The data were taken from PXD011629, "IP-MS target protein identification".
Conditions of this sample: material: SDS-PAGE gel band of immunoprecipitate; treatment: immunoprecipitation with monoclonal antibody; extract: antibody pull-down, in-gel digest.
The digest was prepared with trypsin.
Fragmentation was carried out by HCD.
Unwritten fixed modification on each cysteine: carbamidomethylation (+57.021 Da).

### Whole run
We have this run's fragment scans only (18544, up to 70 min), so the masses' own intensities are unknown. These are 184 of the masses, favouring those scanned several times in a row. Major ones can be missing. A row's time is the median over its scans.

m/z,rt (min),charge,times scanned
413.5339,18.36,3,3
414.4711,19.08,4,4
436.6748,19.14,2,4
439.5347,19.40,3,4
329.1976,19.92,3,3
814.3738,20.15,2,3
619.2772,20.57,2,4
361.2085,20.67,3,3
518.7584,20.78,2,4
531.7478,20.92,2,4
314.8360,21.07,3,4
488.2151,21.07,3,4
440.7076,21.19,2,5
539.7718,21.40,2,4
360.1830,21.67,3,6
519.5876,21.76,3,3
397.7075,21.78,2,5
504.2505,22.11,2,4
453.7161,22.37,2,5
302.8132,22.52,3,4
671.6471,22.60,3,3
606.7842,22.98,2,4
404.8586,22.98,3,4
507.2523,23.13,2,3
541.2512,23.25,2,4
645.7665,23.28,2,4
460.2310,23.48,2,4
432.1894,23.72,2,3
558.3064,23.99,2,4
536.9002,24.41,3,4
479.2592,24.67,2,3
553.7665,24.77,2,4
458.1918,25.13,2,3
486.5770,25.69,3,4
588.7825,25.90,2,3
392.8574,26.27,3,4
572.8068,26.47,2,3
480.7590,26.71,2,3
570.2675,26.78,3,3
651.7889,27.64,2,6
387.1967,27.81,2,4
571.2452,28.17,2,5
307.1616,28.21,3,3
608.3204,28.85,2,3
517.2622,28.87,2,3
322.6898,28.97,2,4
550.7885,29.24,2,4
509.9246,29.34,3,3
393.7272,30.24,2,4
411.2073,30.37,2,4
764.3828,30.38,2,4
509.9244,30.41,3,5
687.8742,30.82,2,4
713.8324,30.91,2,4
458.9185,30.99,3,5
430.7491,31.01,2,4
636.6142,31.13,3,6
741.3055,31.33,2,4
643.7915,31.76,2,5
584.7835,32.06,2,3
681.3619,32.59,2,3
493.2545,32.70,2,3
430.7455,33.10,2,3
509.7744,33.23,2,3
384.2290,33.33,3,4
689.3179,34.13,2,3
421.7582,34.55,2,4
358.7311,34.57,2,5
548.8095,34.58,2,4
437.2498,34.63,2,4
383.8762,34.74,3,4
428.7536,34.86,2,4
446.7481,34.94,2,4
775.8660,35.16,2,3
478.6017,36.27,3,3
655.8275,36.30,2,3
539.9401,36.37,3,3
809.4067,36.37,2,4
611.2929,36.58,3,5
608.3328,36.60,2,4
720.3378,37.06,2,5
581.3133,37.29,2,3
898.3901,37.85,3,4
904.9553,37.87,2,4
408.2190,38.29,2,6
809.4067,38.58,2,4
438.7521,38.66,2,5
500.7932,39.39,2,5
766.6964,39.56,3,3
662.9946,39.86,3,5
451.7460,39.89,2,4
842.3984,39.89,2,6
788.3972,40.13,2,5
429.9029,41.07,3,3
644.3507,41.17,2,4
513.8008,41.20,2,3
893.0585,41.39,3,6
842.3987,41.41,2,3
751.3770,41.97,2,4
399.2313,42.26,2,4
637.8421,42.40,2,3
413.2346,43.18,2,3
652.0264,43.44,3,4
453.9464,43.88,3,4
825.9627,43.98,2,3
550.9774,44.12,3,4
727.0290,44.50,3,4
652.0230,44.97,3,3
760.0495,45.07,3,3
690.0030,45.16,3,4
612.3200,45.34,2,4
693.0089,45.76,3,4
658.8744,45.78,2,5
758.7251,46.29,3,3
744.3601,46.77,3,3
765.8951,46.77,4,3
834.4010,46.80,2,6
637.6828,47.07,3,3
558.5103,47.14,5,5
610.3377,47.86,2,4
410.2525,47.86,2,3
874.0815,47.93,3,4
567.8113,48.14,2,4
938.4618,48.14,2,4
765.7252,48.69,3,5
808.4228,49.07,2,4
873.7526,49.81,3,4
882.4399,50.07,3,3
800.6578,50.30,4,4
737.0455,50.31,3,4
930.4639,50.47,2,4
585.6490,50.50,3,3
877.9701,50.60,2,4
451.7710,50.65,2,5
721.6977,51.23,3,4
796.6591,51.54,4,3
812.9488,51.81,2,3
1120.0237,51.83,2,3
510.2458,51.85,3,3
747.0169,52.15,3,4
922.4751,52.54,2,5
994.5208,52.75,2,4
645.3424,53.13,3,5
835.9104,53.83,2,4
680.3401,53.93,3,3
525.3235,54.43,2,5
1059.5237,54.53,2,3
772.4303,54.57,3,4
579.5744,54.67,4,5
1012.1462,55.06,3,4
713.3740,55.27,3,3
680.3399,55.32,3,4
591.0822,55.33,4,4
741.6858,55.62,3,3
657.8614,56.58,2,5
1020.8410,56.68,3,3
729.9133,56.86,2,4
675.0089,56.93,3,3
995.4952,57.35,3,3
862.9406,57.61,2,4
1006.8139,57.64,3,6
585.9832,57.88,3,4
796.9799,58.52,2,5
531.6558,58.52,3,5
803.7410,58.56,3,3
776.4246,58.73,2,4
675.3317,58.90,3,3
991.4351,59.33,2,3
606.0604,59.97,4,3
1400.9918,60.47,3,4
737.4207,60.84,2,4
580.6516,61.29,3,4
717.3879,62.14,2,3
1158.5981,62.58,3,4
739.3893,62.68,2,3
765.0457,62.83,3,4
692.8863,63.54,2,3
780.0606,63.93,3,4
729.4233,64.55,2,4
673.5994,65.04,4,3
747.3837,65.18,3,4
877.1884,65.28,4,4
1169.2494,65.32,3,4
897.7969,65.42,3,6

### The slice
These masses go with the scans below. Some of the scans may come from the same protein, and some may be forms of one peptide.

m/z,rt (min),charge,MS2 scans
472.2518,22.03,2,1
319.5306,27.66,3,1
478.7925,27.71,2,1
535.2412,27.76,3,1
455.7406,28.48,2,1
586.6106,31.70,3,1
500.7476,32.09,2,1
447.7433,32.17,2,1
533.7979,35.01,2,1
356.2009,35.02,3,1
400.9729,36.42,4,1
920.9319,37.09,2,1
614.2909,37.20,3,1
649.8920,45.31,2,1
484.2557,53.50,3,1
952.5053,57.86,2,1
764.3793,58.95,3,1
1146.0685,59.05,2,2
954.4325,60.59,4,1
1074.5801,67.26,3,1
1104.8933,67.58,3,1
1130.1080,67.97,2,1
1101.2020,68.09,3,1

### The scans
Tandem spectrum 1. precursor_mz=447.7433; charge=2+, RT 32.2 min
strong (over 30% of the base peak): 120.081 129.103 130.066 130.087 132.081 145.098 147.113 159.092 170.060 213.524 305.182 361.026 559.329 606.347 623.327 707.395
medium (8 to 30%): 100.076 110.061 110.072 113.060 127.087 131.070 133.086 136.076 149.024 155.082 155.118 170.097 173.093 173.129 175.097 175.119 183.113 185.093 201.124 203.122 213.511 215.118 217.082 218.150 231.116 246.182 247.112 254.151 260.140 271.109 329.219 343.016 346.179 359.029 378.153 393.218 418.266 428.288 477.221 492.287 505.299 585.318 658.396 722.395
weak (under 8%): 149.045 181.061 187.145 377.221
What each peak is: {"147.113": "y1", "246.182": "y2", "393.218": "y3", "492.287": "y4", "623.327": "y5", "722.395": "y6", "173.093": "b2", "129.103": "y1-H2O", "130.087": "y1-NH3", "329.219": "y3-CH4SO", "428.288": "y4-CH4SO", "559.329": "y5-CH4SO", "658.396": "y6-CH4SO", "155.082": "b2-H2O", "254.151": "b3-H2O", "145.098": "a2", "346.179": "int(VM[Oxidation]V)", "378.153": "int(MVM[Oxidation])", "477.221": "int(VMVM[Oxidation])"}
Proposed peptide: ATVMVM[Oxidation]VK
Probability correct: 98%

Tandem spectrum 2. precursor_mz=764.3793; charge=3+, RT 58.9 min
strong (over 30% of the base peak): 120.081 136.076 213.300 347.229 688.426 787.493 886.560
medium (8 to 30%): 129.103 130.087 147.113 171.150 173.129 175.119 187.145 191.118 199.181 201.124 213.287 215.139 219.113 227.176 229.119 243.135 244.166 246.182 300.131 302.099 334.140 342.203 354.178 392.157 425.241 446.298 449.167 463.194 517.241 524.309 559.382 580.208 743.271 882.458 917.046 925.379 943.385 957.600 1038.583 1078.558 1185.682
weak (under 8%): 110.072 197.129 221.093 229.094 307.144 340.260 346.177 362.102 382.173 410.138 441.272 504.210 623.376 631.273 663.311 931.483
What each peak is: {"147.113": "y1", "246.182": "y2", "347.229": "y3", "446.298": "y4", "559.382": "y5", "688.426": "y6", "787.493": "y7", "886.560": "y8", "957.600": "y9", "1185.682": "y12", "219.113": "b2", "334.140": "b3", "449.167": "b4", "580.208": "b5", "743.271": "b6", "943.385": "b8", "129.103": "y1-H2O", "130.087": "y1-NH3", "215.139": "y4-NH3++", "925.379": "b8-H2O", "191.118": "a2", "173.129": "int(SL-CO)", "201.124": "int(SL)", "221.093": "int(YG)", "229.094": "int(GGN)", "229.119": "int(VE)", "243.135": "int(EL)", "300.131": "int(GGNA)", "302.099": "int(ADD)", "342.203": "int(VEL)", "362.102": "int(DDM)", "392.157": "int(YGGN)", "410.138": "int(DMY)", "441.272": "int(VVEL)", "120.081": "immonium F", "136.076": "immonium Y"}
Proposed peptide: FADDMYSLYGGNAVVELVTVK
Probability correct: 99%

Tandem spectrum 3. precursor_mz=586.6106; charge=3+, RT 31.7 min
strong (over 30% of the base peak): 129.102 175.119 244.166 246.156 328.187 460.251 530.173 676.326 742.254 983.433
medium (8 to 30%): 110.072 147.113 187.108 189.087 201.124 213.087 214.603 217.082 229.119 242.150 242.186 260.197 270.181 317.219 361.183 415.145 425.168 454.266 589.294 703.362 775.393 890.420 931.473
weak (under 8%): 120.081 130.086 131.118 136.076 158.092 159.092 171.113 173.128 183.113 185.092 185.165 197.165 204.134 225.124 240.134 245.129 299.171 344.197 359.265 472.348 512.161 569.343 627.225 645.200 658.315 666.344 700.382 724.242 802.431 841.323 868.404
What each peak is: {"175.119": "y1", "246.156": "y2", "361.183": "y3", "460.251": "y4", "589.294": "y5", "676.326": "y6", "775.393": "y7", "890.420": "y8", "242.186": "b2", "454.266": "b4", "666.344": "b6", "868.404": "b8", "983.433": "b9", "158.092": "y1-NH3", "658.315": "y6-H2O", "185.092": "int(PD-CO)", "187.108": "int(VS)", "189.087": "int(SE-CO)", "201.124": "int(EV-CO)", "213.087": "int(PD)", "217.082": "int(SE)", "229.119": "int(EV)", "415.145": "int(DPDS)", "425.168": "int(PDPD)", "530.173": "int(PDSDD)", "627.225": "int(PDPDSD)"}
Proposed peptide: KIPDPDSDDVSEVDAR
Probability correct: 99%

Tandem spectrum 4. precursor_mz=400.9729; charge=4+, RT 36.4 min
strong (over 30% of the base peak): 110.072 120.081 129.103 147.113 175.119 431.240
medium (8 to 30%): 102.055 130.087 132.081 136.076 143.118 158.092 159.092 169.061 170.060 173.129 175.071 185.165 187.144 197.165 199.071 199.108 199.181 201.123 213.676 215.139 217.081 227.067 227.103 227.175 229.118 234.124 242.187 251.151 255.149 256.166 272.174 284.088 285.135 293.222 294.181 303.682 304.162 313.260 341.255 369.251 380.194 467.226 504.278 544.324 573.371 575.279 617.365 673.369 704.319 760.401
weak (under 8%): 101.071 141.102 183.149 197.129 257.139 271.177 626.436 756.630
What each peak is: {"147.113": "y1", "294.181": "y2", "431.240": "y3", "544.324": "y4", "673.369": "y5", "760.401": "y6", "242.187": "b2", "341.255": "b3", "129.103": "y1-H2O", "130.087": "y1-NH3", "313.260": "a3", "380.194": "int(EIH)", "467.226": "int(SEIH)", "101.071": "immonium Q", "102.055": "immonium E", "110.072": "immonium H", "120.081": "immonium F"}
Proposed peptide: LKVIGQDSSEIHFK
Probability correct: 99%

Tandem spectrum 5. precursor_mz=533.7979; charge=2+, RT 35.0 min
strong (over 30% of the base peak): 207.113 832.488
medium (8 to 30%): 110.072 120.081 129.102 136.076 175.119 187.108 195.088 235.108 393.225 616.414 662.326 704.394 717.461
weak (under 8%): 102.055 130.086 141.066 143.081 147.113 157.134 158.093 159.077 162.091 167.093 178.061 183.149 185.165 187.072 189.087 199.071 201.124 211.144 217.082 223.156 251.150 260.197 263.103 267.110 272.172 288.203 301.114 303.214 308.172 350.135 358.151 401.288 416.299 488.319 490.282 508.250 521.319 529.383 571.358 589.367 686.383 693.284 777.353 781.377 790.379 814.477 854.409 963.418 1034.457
What each peak is: {"147.113": "y1", "303.214": "y2", "416.299": "y3", "529.383": "y4", "616.414": "y5", "717.461": "y6", "832.488": "y7", "490.282": "y8++", "235.108": "b2", "350.135": "b3", "129.102": "y1-H2O", "130.086": "y1-NH3", "814.477": "y7-H2O", "207.113": "a2", "189.087": "int(TS)", "199.071": "int(DT-H2O)", "201.124": "int(SL)", "217.082": "int(DT)", "263.103": "int(FD)", "120.081": "immonium F"}
Proposed peptide: SFDTSLIRK
Probability correct: 99%

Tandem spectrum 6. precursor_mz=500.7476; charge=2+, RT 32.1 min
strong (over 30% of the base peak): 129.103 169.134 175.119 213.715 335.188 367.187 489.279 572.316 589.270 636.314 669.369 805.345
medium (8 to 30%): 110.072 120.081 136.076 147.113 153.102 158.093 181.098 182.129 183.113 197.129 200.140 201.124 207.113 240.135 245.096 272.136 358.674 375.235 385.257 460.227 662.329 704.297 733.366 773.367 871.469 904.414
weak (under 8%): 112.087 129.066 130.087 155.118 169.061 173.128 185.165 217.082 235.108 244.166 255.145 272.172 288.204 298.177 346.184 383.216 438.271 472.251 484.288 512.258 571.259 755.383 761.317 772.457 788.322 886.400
What each peak is: {"175.119": "y1", "288.204": "y2", "375.235": "y3", "489.279": "y4", "636.314": "y5", "733.366": "y6", "367.187": "y6++", "169.061": "b2", "158.093": "y1-NH3", "472.251": "y4-NH3", "572.316": "y5-CH4SO", "669.369": "y6-CH4SO", "335.188": "y6-CH4SO++", "358.674": "y6-NH3++", "240.135": "a3", "112.087": "immonium R-NH3"}
Proposed peptide: [Gln->pyro-Glu]-QGVPM[Oxidation]NSLR
Probability correct: 99%

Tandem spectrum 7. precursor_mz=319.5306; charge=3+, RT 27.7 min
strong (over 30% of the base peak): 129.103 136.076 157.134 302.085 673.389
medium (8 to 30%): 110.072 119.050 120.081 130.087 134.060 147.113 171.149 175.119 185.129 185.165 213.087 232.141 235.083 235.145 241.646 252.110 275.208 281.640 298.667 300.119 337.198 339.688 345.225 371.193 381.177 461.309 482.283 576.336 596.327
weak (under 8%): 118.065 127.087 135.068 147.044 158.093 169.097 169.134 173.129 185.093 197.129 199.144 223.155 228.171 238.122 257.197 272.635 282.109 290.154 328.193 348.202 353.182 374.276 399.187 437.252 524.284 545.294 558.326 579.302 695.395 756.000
What each peak is: {"147.113": "y1", "275.208": "y2", "374.276": "y3", "461.309": "y4", "576.336": "y5", "673.389": "y6", "337.198": "y6++", "185.129": "b2", "129.103": "y1-H2O", "130.087": "y1-NH3", "257.197": "y2-H2O", "558.326": "y5-H2O", "328.193": "y6-H2O++", "157.134": "a2", "282.109": "int(PDS-H2O)", "300.119": "int(PDS)", "399.187": "int(VPDS)"}
Proposed peptide: ALVPDSVKK
Probability correct: 99%

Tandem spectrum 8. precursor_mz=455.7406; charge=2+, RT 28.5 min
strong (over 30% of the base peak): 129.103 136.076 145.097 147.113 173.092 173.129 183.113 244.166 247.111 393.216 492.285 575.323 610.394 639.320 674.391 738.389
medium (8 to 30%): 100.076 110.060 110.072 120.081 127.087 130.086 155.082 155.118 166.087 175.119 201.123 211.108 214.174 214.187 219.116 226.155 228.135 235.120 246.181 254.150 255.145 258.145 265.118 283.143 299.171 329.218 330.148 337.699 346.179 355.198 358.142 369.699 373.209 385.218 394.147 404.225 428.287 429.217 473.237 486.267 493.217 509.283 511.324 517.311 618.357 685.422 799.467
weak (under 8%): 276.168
Against scan 1, this peptide measures about 15.99 Da heavier. Shared peaks include that scan's b2, y1, y2, y3 and y4. Moved by the same mass: scan 1's y5 to 639.320, y6 to 738.389.
What each peak is: {"147.113": "y1", "246.181": "y2", "393.216": "y3", "492.285": "y4", "639.320": "y5", "738.389": "y6", "369.699": "y6++", "173.092": "b2", "129.103": "y1-H2O", "130.086": "y1-NH3", "329.218": "y3-CH4SO", "428.287": "y4-CH4SO", "575.323": "y5-CH4SO", "674.391": "y6-CH4SO", "337.699": "y6-CH4SO++", "155.082": "b2-H2O", "254.150": "b3-H2O", "355.198": "b4-CH4SO", "145.097": "a2", "244.166": "a3", "346.179": "int(VM[Oxidation]V)", "394.147": "int(M[Oxidation]VM[Oxidation])", "493.217": "int(VM[Oxidation]VM[Oxidation])"}
Proposed peptide: ATVM[Oxidation]VM[Oxidation]VK
Probability correct: 99%

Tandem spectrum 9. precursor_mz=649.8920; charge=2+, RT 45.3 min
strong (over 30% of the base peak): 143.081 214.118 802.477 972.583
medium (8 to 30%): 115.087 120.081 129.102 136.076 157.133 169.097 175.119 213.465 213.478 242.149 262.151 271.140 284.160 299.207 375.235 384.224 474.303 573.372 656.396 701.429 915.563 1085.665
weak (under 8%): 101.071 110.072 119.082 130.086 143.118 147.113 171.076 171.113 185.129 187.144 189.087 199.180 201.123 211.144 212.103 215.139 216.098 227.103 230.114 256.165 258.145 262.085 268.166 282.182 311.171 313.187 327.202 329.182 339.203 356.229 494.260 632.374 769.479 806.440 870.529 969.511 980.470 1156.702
What each peak is: {"175.119": "y1", "262.151": "y2", "375.235": "y3", "474.303": "y4", "573.372": "y5", "701.429": "y6", "802.477": "y7", "915.563": "y8", "972.583": "y9", "1085.665": "y10", "1156.702": "y11", "143.081": "b2", "214.118": "b3", "327.202": "b4", "384.224": "b5", "115.087": "a2", "299.207": "a4", "356.229": "a5", "143.118": "int(IG-CO)", "157.133": "int(AI-CO)", "171.113": "int(IG)", "185.129": "int(AI)", "187.144": "int(IT-CO)", "201.123": "int(IS)", "212.103": "int(TQ-H2O)", "215.139": "int(IT)", "230.114": "int(TQ)", "242.149": "int(AIG)", "256.165": "int(AAI)", "311.171": "int(TQV-H2O)", "313.187": "int(AAIG)", "329.182": "int(TQV)", "101.071": "immonium Q"}
Proposed peptide: AAAIGITQVVISR
Probability correct: 99%

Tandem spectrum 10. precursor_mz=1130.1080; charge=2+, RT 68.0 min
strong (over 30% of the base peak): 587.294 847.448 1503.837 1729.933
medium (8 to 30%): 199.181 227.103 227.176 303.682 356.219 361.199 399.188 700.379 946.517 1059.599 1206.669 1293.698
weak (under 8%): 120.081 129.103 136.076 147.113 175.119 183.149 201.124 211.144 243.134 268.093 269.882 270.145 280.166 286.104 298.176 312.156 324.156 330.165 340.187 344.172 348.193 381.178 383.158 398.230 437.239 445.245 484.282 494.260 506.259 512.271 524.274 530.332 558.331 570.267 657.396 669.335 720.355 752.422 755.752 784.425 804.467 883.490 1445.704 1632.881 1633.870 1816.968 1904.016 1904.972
What each peak is: {"175.119": "y1", "361.199": "y2", "587.294": "y4", "700.379": "y5", "847.448": "y6", "946.517": "y7", "1059.599": "y8", "1206.669": "y9", "1293.698": "y10", "1503.837": "y12", "752.422": "y12++", "1632.881": "y13", "1729.933": "y14", "1816.968": "y15", "227.176": "b2", "356.219": "b3", "344.172": "y2-NH3", "570.267": "y4-NH3", "512.271": "b5-H2O", "199.181": "a2", "183.149": "int(PL-CO)", "201.124": "int(LS)", "211.144": "int(PL)", "227.103": "int(PE)", "243.134": "int(LE)", "280.166": "int(PLS-H2O)", "298.176": "int(PLS)", "312.156": "int(LES-H2O)", "324.156": "int(PEP)", "330.165": "int(LES)", "340.187": "int(EPL)", "348.193": "int(LSF)", "437.239": "int(PEPL)", "445.245": "int(PLSF)", "524.274": "int(PEPLS)", "558.331": "int(PLSFI)", "657.396": "int(PLSFIV)", "120.081": "immonium F"}
Proposed peptide: LLESSPEPLSFIVFIPEWR
Probability correct: 99%

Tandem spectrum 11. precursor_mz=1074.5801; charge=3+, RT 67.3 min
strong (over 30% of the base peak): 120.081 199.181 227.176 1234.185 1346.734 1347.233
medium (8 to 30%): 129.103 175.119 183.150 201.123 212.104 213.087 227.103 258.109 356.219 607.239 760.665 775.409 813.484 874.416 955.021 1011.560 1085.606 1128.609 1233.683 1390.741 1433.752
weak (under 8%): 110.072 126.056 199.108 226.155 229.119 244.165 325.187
Against scan 10, the neutral mass is about 962.52 Da heavier. The peaks in common include that scan's b2, b3 and y1. Moved by the same mass, divided by the ion's charge: scan 10's y12++ to 1233.683 (y21++ here).
What each peak is: {"175.119": "y1", "775.409": "y13++", "955.021": "y16++", "1011.560": "y17++", "1128.609": "y19++", "1233.683": "y21++", "1346.734": "y23++", "1433.752": "y25++", "227.176": "b2", "356.219": "b3", "199.181": "a2", "199.108": "int(PT)", "201.123": "int(LS)", "227.103": "int(PE)", "120.081": "immonium F", "1234.185": "y21++ isotope", "1347.233": "y23++ isotope"}
Proposed peptide: LLESSPEPLSFIVFIPEWREPPTPALTR
Probability correct: 90%

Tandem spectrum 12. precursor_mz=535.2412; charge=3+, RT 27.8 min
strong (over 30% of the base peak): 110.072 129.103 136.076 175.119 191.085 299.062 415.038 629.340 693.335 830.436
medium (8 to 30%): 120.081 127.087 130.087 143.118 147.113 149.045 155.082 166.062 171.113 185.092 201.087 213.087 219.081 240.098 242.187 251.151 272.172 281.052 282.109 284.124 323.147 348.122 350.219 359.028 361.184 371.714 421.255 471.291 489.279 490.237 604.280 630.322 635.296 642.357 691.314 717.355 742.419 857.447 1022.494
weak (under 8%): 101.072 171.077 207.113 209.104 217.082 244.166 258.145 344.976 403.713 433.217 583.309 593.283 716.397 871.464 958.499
What each peak is: {"175.119": "y1", "361.184": "y3", "489.279": "y4", "693.335": "y6", "403.713": "y7++", "1022.494": "y9", "593.283": "y10++", "219.081": "b2", "348.122": "b3", "629.340": "y6-CH4SO", "742.419": "y7-CH4SO", "371.714": "y7-CH4SO++", "871.464": "y8-CH4SO", "958.499": "y9-CH4SO", "155.082": "b2-CH4SO", "284.124": "b3-CH4SO", "191.085": "a2", "136.076": "immonium Y"}
Proposed peptide: M[Oxidation]AEAYSEIGM[Oxidation]KGER
Probability correct: 99%

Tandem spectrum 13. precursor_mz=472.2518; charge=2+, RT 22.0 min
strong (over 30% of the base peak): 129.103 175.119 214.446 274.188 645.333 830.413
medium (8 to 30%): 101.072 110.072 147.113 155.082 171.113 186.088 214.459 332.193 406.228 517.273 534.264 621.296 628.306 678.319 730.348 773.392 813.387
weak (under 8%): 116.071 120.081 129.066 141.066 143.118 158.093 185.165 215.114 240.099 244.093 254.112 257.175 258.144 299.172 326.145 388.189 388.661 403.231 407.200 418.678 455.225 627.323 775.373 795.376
What each peak is: {"175.119": "y1", "274.188": "y2", "403.231": "y3", "517.273": "y4", "645.333": "y5", "773.392": "y6", "830.413": "y7", "171.113": "b2", "299.172": "b3", "158.093": "y1-NH3", "627.323": "y5-H2O", "628.306": "y5-NH3", "813.387": "y7-NH3", "407.200": "y7-NH3++", "143.118": "a2", "186.088": "int(GQ)", "244.093": "int(NE)", "101.072": "immonium Q"}
Proposed peptide: IGQQNEVR
Probability correct: 99%
Probable co-eluting peptide: LGPGSSGGSAR [z=2] - y6 534.264, y7 621.296, y8 678.319, y9 775.373

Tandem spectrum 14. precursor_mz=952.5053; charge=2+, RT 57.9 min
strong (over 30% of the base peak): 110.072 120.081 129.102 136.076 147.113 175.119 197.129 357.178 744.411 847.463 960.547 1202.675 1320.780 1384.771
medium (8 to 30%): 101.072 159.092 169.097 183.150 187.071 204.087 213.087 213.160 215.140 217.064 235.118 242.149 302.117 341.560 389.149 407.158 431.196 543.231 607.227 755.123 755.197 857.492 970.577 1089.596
What each peak is: {"175.119": "y1", "744.411": "y6", "857.492": "y7", "970.577": "y8", "1384.771": "y12", "215.140": "b2", "1320.780": "y12-CH4SO", "197.129": "b2-H2O", "431.196": "b4-H2O", "302.117": "int(PGM[Oxidation])", "407.158": "int(TM[Oxidation]SA)"}
Proposed peptide: ITM[Oxidation]SAPGM[Oxidation]ILLPVIMER
Probability correct: 90%

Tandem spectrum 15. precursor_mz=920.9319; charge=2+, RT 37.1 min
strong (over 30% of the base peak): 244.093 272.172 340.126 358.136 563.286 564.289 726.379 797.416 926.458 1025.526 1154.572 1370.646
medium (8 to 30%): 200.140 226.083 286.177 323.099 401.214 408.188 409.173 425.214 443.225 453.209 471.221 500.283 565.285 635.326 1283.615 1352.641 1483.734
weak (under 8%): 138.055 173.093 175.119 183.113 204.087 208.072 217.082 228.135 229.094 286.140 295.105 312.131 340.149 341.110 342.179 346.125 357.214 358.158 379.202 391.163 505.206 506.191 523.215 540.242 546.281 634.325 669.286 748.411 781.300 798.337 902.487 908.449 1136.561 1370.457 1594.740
What each peak is: {"175.119": "y1", "272.172": "y2", "401.214": "y3", "500.283": "y4", "726.379": "y6", "797.416": "y7", "926.458": "y8", "1025.526": "y9", "1154.572": "y10", "1283.615": "y11", "1370.646": "y12", "1483.734": "y13", "244.093": "b2", "358.136": "b3", "471.221": "b4", "908.449": "y8-H2O", "1136.561": "y10-H2O", "1352.641": "y12-H2O", "226.083": "b2-H2O", "340.126": "b3-H2O", "341.110": "b3-NH3", "453.209": "b4-H2O", "540.242": "b5-H2O", "669.286": "b6-H2O", "443.225": "a4", "200.140": "int(NI-CO)", "217.082": "int(SE)", "228.135": "int(NI)", "229.094": "int(NN)", "340.149": "int(EEV-H2O)", "342.179": "int(NNI)", "346.125": "int(SEE)", "358.158": "int(EEV)"}
Proposed peptide: ENNISEEVEAPEVEPR
Probability correct: 99%

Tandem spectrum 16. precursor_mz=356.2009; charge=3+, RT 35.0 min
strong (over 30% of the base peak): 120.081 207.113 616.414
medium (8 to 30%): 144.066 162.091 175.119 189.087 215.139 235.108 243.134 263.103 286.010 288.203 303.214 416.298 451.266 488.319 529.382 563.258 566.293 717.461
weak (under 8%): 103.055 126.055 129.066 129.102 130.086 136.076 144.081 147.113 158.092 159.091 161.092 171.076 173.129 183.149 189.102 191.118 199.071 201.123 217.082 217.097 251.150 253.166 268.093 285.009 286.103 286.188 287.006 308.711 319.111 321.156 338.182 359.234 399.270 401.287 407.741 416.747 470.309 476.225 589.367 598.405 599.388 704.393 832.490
Same neutral mass as scan 5, in a different charge state and at about the same time. Shared peaks include that scan's b2, y1, y2, y3, y4, y5, y6 and y7.
What each peak is: {"147.113": "y1", "303.214": "y2", "416.298": "y3", "529.382": "y4", "616.414": "y5", "308.711": "y5++", "717.461": "y6", "359.234": "y6++", "832.490": "y7", "416.747": "y7++", "235.108": "b2", "129.102": "y1-H2O", "130.086": "y1-NH3", "286.188": "y2-NH3", "399.270": "y3-NH3", "598.405": "y5-H2O", "599.388": "y5-NH3", "407.741": "y7-H2O++", "217.097": "b2-H2O", "207.113": "a2", "161.092": "int(TS-CO)", "171.076": "int(TS-H2O)", "173.129": "int(SL-CO)", "189.087": "int(TS)", "199.071": "int(DT-H2O)", "201.123": "int(SL)", "217.082": "int(DT)", "263.103": "int(FD)", "470.309": "int(SLIR)", "120.081": "immonium F"}
Proposed peptide: SFDTSLIRK
Probability correct: 99%

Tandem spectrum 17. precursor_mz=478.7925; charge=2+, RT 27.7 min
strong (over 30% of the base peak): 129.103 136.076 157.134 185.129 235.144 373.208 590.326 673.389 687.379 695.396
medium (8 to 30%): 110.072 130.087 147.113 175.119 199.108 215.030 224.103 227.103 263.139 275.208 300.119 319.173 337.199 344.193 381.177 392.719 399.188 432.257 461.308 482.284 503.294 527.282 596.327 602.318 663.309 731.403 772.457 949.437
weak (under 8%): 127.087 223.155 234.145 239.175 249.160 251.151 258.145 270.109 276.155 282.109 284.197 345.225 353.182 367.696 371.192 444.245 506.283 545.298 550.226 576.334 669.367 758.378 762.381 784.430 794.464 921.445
The same neutral mass as scan 7, at another charge and at about the same time. Recurring here: scan 7's b2, y1, y2, y4, y5, y6 and y6++.
What each peak is: {"147.113": "y1", "275.208": "y2", "461.308": "y4", "576.334": "y5", "673.389": "y6", "337.199": "y6++", "772.457": "y7", "185.129": "b2", "284.197": "b3", "129.103": "y1-H2O", "130.087": "y1-NH3", "157.134": "a2", "282.109": "int(PDS-H2O)", "300.119": "int(PDS)", "399.188": "int(VPDS)", "527.282": "int(PDSVK)"}
Proposed peptide: ALVPDSVKK
Probability correct: 99%
Probable co-eluting peptide: DGPPSALGSR [z=2] - y1 175.119, b3 270.109, y3 319.173, y4 432.257, y5 503.294, y6 590.326, y7 687.379, y8 784.430

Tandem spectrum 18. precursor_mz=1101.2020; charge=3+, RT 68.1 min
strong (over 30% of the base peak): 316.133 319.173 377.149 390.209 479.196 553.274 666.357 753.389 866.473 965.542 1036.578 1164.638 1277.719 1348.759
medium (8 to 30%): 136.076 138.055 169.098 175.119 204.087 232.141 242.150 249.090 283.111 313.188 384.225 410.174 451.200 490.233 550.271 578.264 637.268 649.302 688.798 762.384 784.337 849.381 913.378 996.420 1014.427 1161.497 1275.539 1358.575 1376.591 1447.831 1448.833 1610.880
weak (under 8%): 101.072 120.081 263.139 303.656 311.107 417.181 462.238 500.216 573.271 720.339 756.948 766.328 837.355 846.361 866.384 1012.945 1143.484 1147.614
What each peak is: {"175.119": "y1", "232.141": "y2", "319.173": "y3", "390.209": "y4", "553.274": "y5", "666.357": "y6", "753.389": "y7", "866.473": "y8", "965.542": "y9", "1036.578": "y10", "1164.638": "y11", "1277.719": "y12", "1147.614": "y11-NH3", "169.098": "int(PA)", "242.150": "int(QI)", "263.139": "int(YV)", "313.188": "int(IQA)", "649.302": "int(PAMYVS)", "101.072": "immonium Q", "120.081": "immonium F", "136.076": "immonium Y"}
Proposed peptide: MTQIMFETFSCPAMYVSIQAVLSLYASGR
Probability correct: 90%

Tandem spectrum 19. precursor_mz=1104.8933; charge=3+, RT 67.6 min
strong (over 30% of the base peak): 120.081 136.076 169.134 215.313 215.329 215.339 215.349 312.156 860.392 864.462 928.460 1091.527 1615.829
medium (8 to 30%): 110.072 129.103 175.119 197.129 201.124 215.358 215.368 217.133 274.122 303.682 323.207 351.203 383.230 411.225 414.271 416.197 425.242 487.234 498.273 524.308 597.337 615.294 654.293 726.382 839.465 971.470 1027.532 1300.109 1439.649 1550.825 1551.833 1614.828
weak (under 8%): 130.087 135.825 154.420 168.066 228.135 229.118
What each peak is: {"928.460": "y7", "1091.527": "y8", "1614.828": "y13", "864.462": "y14++", "274.122": "b3", "416.197": "b5", "487.234": "b6", "615.294": "b7", "860.392": "b10", "129.103": "y1-H2O", "130.087": "y1-NH3", "1027.532": "y8-CH4SO", "1550.825": "y13-CH4SO", "312.156": "int(PVD)", "351.203": "int(PGPV)", "411.225": "int(PVDV)", "425.242": "int(LPVD)", "498.273": "int(PGPVF)", "524.308": "int(PVDVL)", "597.337": "int(PGPVFV)", "654.293": "int(PYFM[Oxidation]V)", "120.081": "immonium F", "136.076": "immonium Y", "1551.833": "y13-CH4SO isotope", "1615.829": "y13 isotope"}
Proposed peptide: AAMAAAQSGTPGPVFVELPVDVLYPYFM[Oxidation]VQK
Probability correct: 90%

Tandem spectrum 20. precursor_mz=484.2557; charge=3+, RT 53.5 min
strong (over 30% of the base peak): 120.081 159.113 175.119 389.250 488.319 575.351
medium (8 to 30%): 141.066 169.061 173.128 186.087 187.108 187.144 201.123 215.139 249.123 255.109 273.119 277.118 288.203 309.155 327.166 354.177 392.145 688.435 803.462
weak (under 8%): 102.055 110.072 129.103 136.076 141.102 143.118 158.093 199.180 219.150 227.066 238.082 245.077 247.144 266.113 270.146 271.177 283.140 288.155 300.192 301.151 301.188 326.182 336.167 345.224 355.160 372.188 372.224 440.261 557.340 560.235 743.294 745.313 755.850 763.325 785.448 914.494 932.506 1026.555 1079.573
What each peak is: {"175.119": "y1", "288.203": "y2", "389.250": "y3", "488.319": "y4", "575.351": "y5", "688.435": "y6", "803.462": "y7", "932.506": "y8", "1079.573": "y9", "186.087": "b2", "273.119": "b3", "372.188": "b4", "763.325": "b7", "271.177": "y2-NH3", "372.224": "y3-NH3", "557.340": "y5-H2O", "785.448": "y7-H2O", "914.494": "y8-H2O", "169.061": "b2-NH3", "255.109": "b3-H2O", "354.177": "b4-H2O", "355.160": "b4-NH3", "745.313": "b7-H2O", "158.093": "a2", "159.113": "int(SV-CO)", "173.128": "int(LS-CO)", "187.108": "int(SV)", "187.144": "int(TL-CO)", "201.123": "int(LS)", "215.139": "int(TL)", "219.150": "int(VF-CO)", "227.066": "int(ED-H2O)", "245.077": "int(ED)", "247.144": "int(VF)", "249.123": "int(FE-CO)", "270.146": "int(SVT-H2O)", "277.118": "int(FE)", "283.140": "int(NSV-H2O)", "288.155": "int(SVT)", "300.192": "int(LSV)", "301.151": "int(NSV)", "392.145": "int(FED)", "102.055": "immonium E", "120.081": "immonium F"}
Proposed peptide: ANSVFEDLSVTLR
Probability correct: 99%

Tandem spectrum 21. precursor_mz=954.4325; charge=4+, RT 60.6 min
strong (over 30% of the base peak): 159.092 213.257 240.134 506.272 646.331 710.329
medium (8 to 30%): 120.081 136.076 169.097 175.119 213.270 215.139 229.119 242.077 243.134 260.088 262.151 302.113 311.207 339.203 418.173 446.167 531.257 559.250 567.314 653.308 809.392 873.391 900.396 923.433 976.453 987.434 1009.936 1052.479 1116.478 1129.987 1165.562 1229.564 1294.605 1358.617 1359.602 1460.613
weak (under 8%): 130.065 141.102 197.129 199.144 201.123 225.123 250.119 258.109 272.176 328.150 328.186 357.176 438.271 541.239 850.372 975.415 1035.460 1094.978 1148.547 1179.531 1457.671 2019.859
What each peak is: -
Proposed peptide: not identified
Part of the spectrum fits: GSDWLGDQDAIHYMTEQAPAAVVELENYGM[Oxidation]PFSR [z=4] - y1 175.119, b3 260.088, y2 262.151, b4 446.167, y4 506.272, b5 559.250, y5 653.308, y6 710.329, y7 873.391, y8 987.434, y9 1116.478, y10 1229.564, y12 1457.671

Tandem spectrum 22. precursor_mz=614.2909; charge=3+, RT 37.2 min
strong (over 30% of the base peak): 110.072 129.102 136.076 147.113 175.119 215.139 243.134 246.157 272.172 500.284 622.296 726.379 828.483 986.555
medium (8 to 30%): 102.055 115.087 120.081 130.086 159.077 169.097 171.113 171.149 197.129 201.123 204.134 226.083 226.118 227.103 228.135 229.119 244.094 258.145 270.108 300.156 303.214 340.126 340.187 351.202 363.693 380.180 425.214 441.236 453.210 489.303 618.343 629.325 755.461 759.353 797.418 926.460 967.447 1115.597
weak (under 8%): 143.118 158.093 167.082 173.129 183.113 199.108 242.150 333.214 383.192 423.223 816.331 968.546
The same neutral mass as scan 15, in a different charge state and at about the same time. Shared peaks include that scan's b2, y1, y2, y4, y6, y7 and y8.
What each peak is: {"175.119": "y1", "272.172": "y2", "500.284": "y4", "629.325": "y5", "726.379": "y6", "363.693": "y6++", "797.418": "y7", "926.460": "y8", "244.094": "b2", "816.331": "b7", "158.093": "y1-NH3", "226.083": "b2-H2O", "340.126": "b3-H2O", "453.210": "b4-H2O", "102.055": "a1"}
Proposed peptide: ENNISEEVEAPEVEPR
Probability correct: 99%
Probable co-eluting peptide: IEGTPLETIQK [z=2] - y1 147.113, b2 243.134, b3 300.156, y4 489.303, y5 618.343, y7 828.483, y9 986.555, y10 1115.597

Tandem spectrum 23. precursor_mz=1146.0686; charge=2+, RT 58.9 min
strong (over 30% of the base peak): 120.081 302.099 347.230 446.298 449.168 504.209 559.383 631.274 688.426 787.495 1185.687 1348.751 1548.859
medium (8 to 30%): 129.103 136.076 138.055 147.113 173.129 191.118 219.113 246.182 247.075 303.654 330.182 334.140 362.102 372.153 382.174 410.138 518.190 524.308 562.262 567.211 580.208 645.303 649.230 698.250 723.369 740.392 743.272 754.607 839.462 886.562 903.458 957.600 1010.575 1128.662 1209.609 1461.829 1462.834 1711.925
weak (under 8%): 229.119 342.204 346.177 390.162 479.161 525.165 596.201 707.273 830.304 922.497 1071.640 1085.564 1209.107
The same neutral mass as scan 2, in a different charge state and at about the same time. Recurring here: scan 2's y3, y4, y5, y6, y7, y8, y9 and y12.
What each peak is: {"147.113": "y1", "246.182": "y2", "347.230": "y3", "446.298": "y4", "559.383": "y5", "688.426": "y6", "787.495": "y7", "886.562": "y8", "957.600": "y9", "1071.640": "y10", "1128.662": "y11", "1185.687": "y12", "1348.751": "y13", "1461.829": "y14", "1548.859": "y15", "1711.925": "y16", "219.113": "b2", "334.140": "b3", "449.168": "b4", "580.208": "b5", "743.272": "b6", "830.304": "b7", "129.103": "y1-H2O", "191.118": "a2", "229.119": "int(VE)", "247.075": "int(DM)", "302.099": "int(ADD)", "342.204": "int(VEL)", "362.102": "int(DDM)", "410.138": "int(DMY)", "525.165": "int(DDMY)", "120.081": "immonium F", "136.076": "immonium Y", "1462.834": "y14 isotope"}
Proposed peptide: FADDMYSLYGGNAVVELVTVK
Probability correct: 99%

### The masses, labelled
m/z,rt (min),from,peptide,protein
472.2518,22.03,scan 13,IGQQNEVR,SMARCA4 (or a close relative)
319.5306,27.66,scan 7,ALVPDSVKK,ENY2
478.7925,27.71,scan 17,ALVPDSVKK,ENY2
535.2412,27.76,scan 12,M[Oxidation]AEAYSEIGM[Oxidation]KGER,CD247
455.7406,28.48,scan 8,ATVM[Oxidation]VM[Oxidation]VK,ATP6AP2
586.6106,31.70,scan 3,KIPDPDSDDVSEVDAR,SMARCA4
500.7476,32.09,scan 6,[Gln->pyro-Glu]-QGVPM[Oxidation]NSLR,SUMO1
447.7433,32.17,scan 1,ATVMVM[Oxidation]VK,ATP6AP2
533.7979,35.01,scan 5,SFDTSLIRK,ATP6AP2
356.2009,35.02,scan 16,SFDTSLIRK,ATP6AP2
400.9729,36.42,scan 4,LKVIGQDSSEIHFK,SUMO1
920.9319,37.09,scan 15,ENNISEEVEAPEVEPR,PCIF1
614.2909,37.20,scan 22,ENNISEEVEAPEVEPR,PCIF1
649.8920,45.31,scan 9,AAAIGITQVVISR,SFXN2
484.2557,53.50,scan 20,ANSVFEDLSVTLR,ATP6AP2
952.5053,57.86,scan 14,ITM[Oxidation]SAPGM[Oxidation]ILLPVIMER,SFXN2
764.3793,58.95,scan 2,FADDMYSLYGGNAVVELVTVK,ATP6AP2
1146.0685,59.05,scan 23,FADDMYSLYGGNAVVELVTVK,ATP6AP2
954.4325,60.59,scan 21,no label,-
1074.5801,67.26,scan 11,LLESSPEPLSFIVFIPEWREPPTPALTR,PCIF1
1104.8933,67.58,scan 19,AAMAAAQSGTPGPVFVELPVDVLYPYFM[Oxidation]VQK,ILVBL
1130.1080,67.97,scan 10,LLESSPEPLSFIVFIPEWR,PCIF1
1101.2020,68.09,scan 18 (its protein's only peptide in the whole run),MTQIMFETFSCPAMYVSIQAVLSLYASGR,Actin-1 (B4FV86) (rests on one peptide)

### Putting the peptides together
- Scans 1, 2, 5, 8, 16, 20 and 23: 4 peptides of Renin receptor (ATP6AP2, O75787, Homo sapiens). These scans cover residues 74-81, 140-152 and 247-276 of its 350 residues.
- Scans 3 and 13: 2 peptides of SWI/SNF-related matrix-associated actin-dependent regulator of chromatin subfamily A member 4 (SMARCA4, P51532, Homo sapiens). These scans cover residues 689-704 and 1193-1200 of its 1647 residues. 1 of the peptides could also come from a close relative.
- Scans 4 and 6: 2 peptides of Small ubiquitin-related modifier 1 (SUMO1, P63165, Homo sapiens). These scans cover residues 24-37 and 55-63 of its 101 residues.
- Scans 9 and 14: 2 peptides of Sideroflexin-2 (SFXN2, Q96NB2, Homo sapiens). These scans cover residues 220-249 of its 322 residues.
- Scans 10, 11, 15 and 22: 3 peptides of mRNA (2'-O-methyladenosine-N(6)-)-methyltransferase (PCIF1, Q9H4Z3, Homo sapiens). These scans cover residues 385-400 and 571-598 of its 704 residues.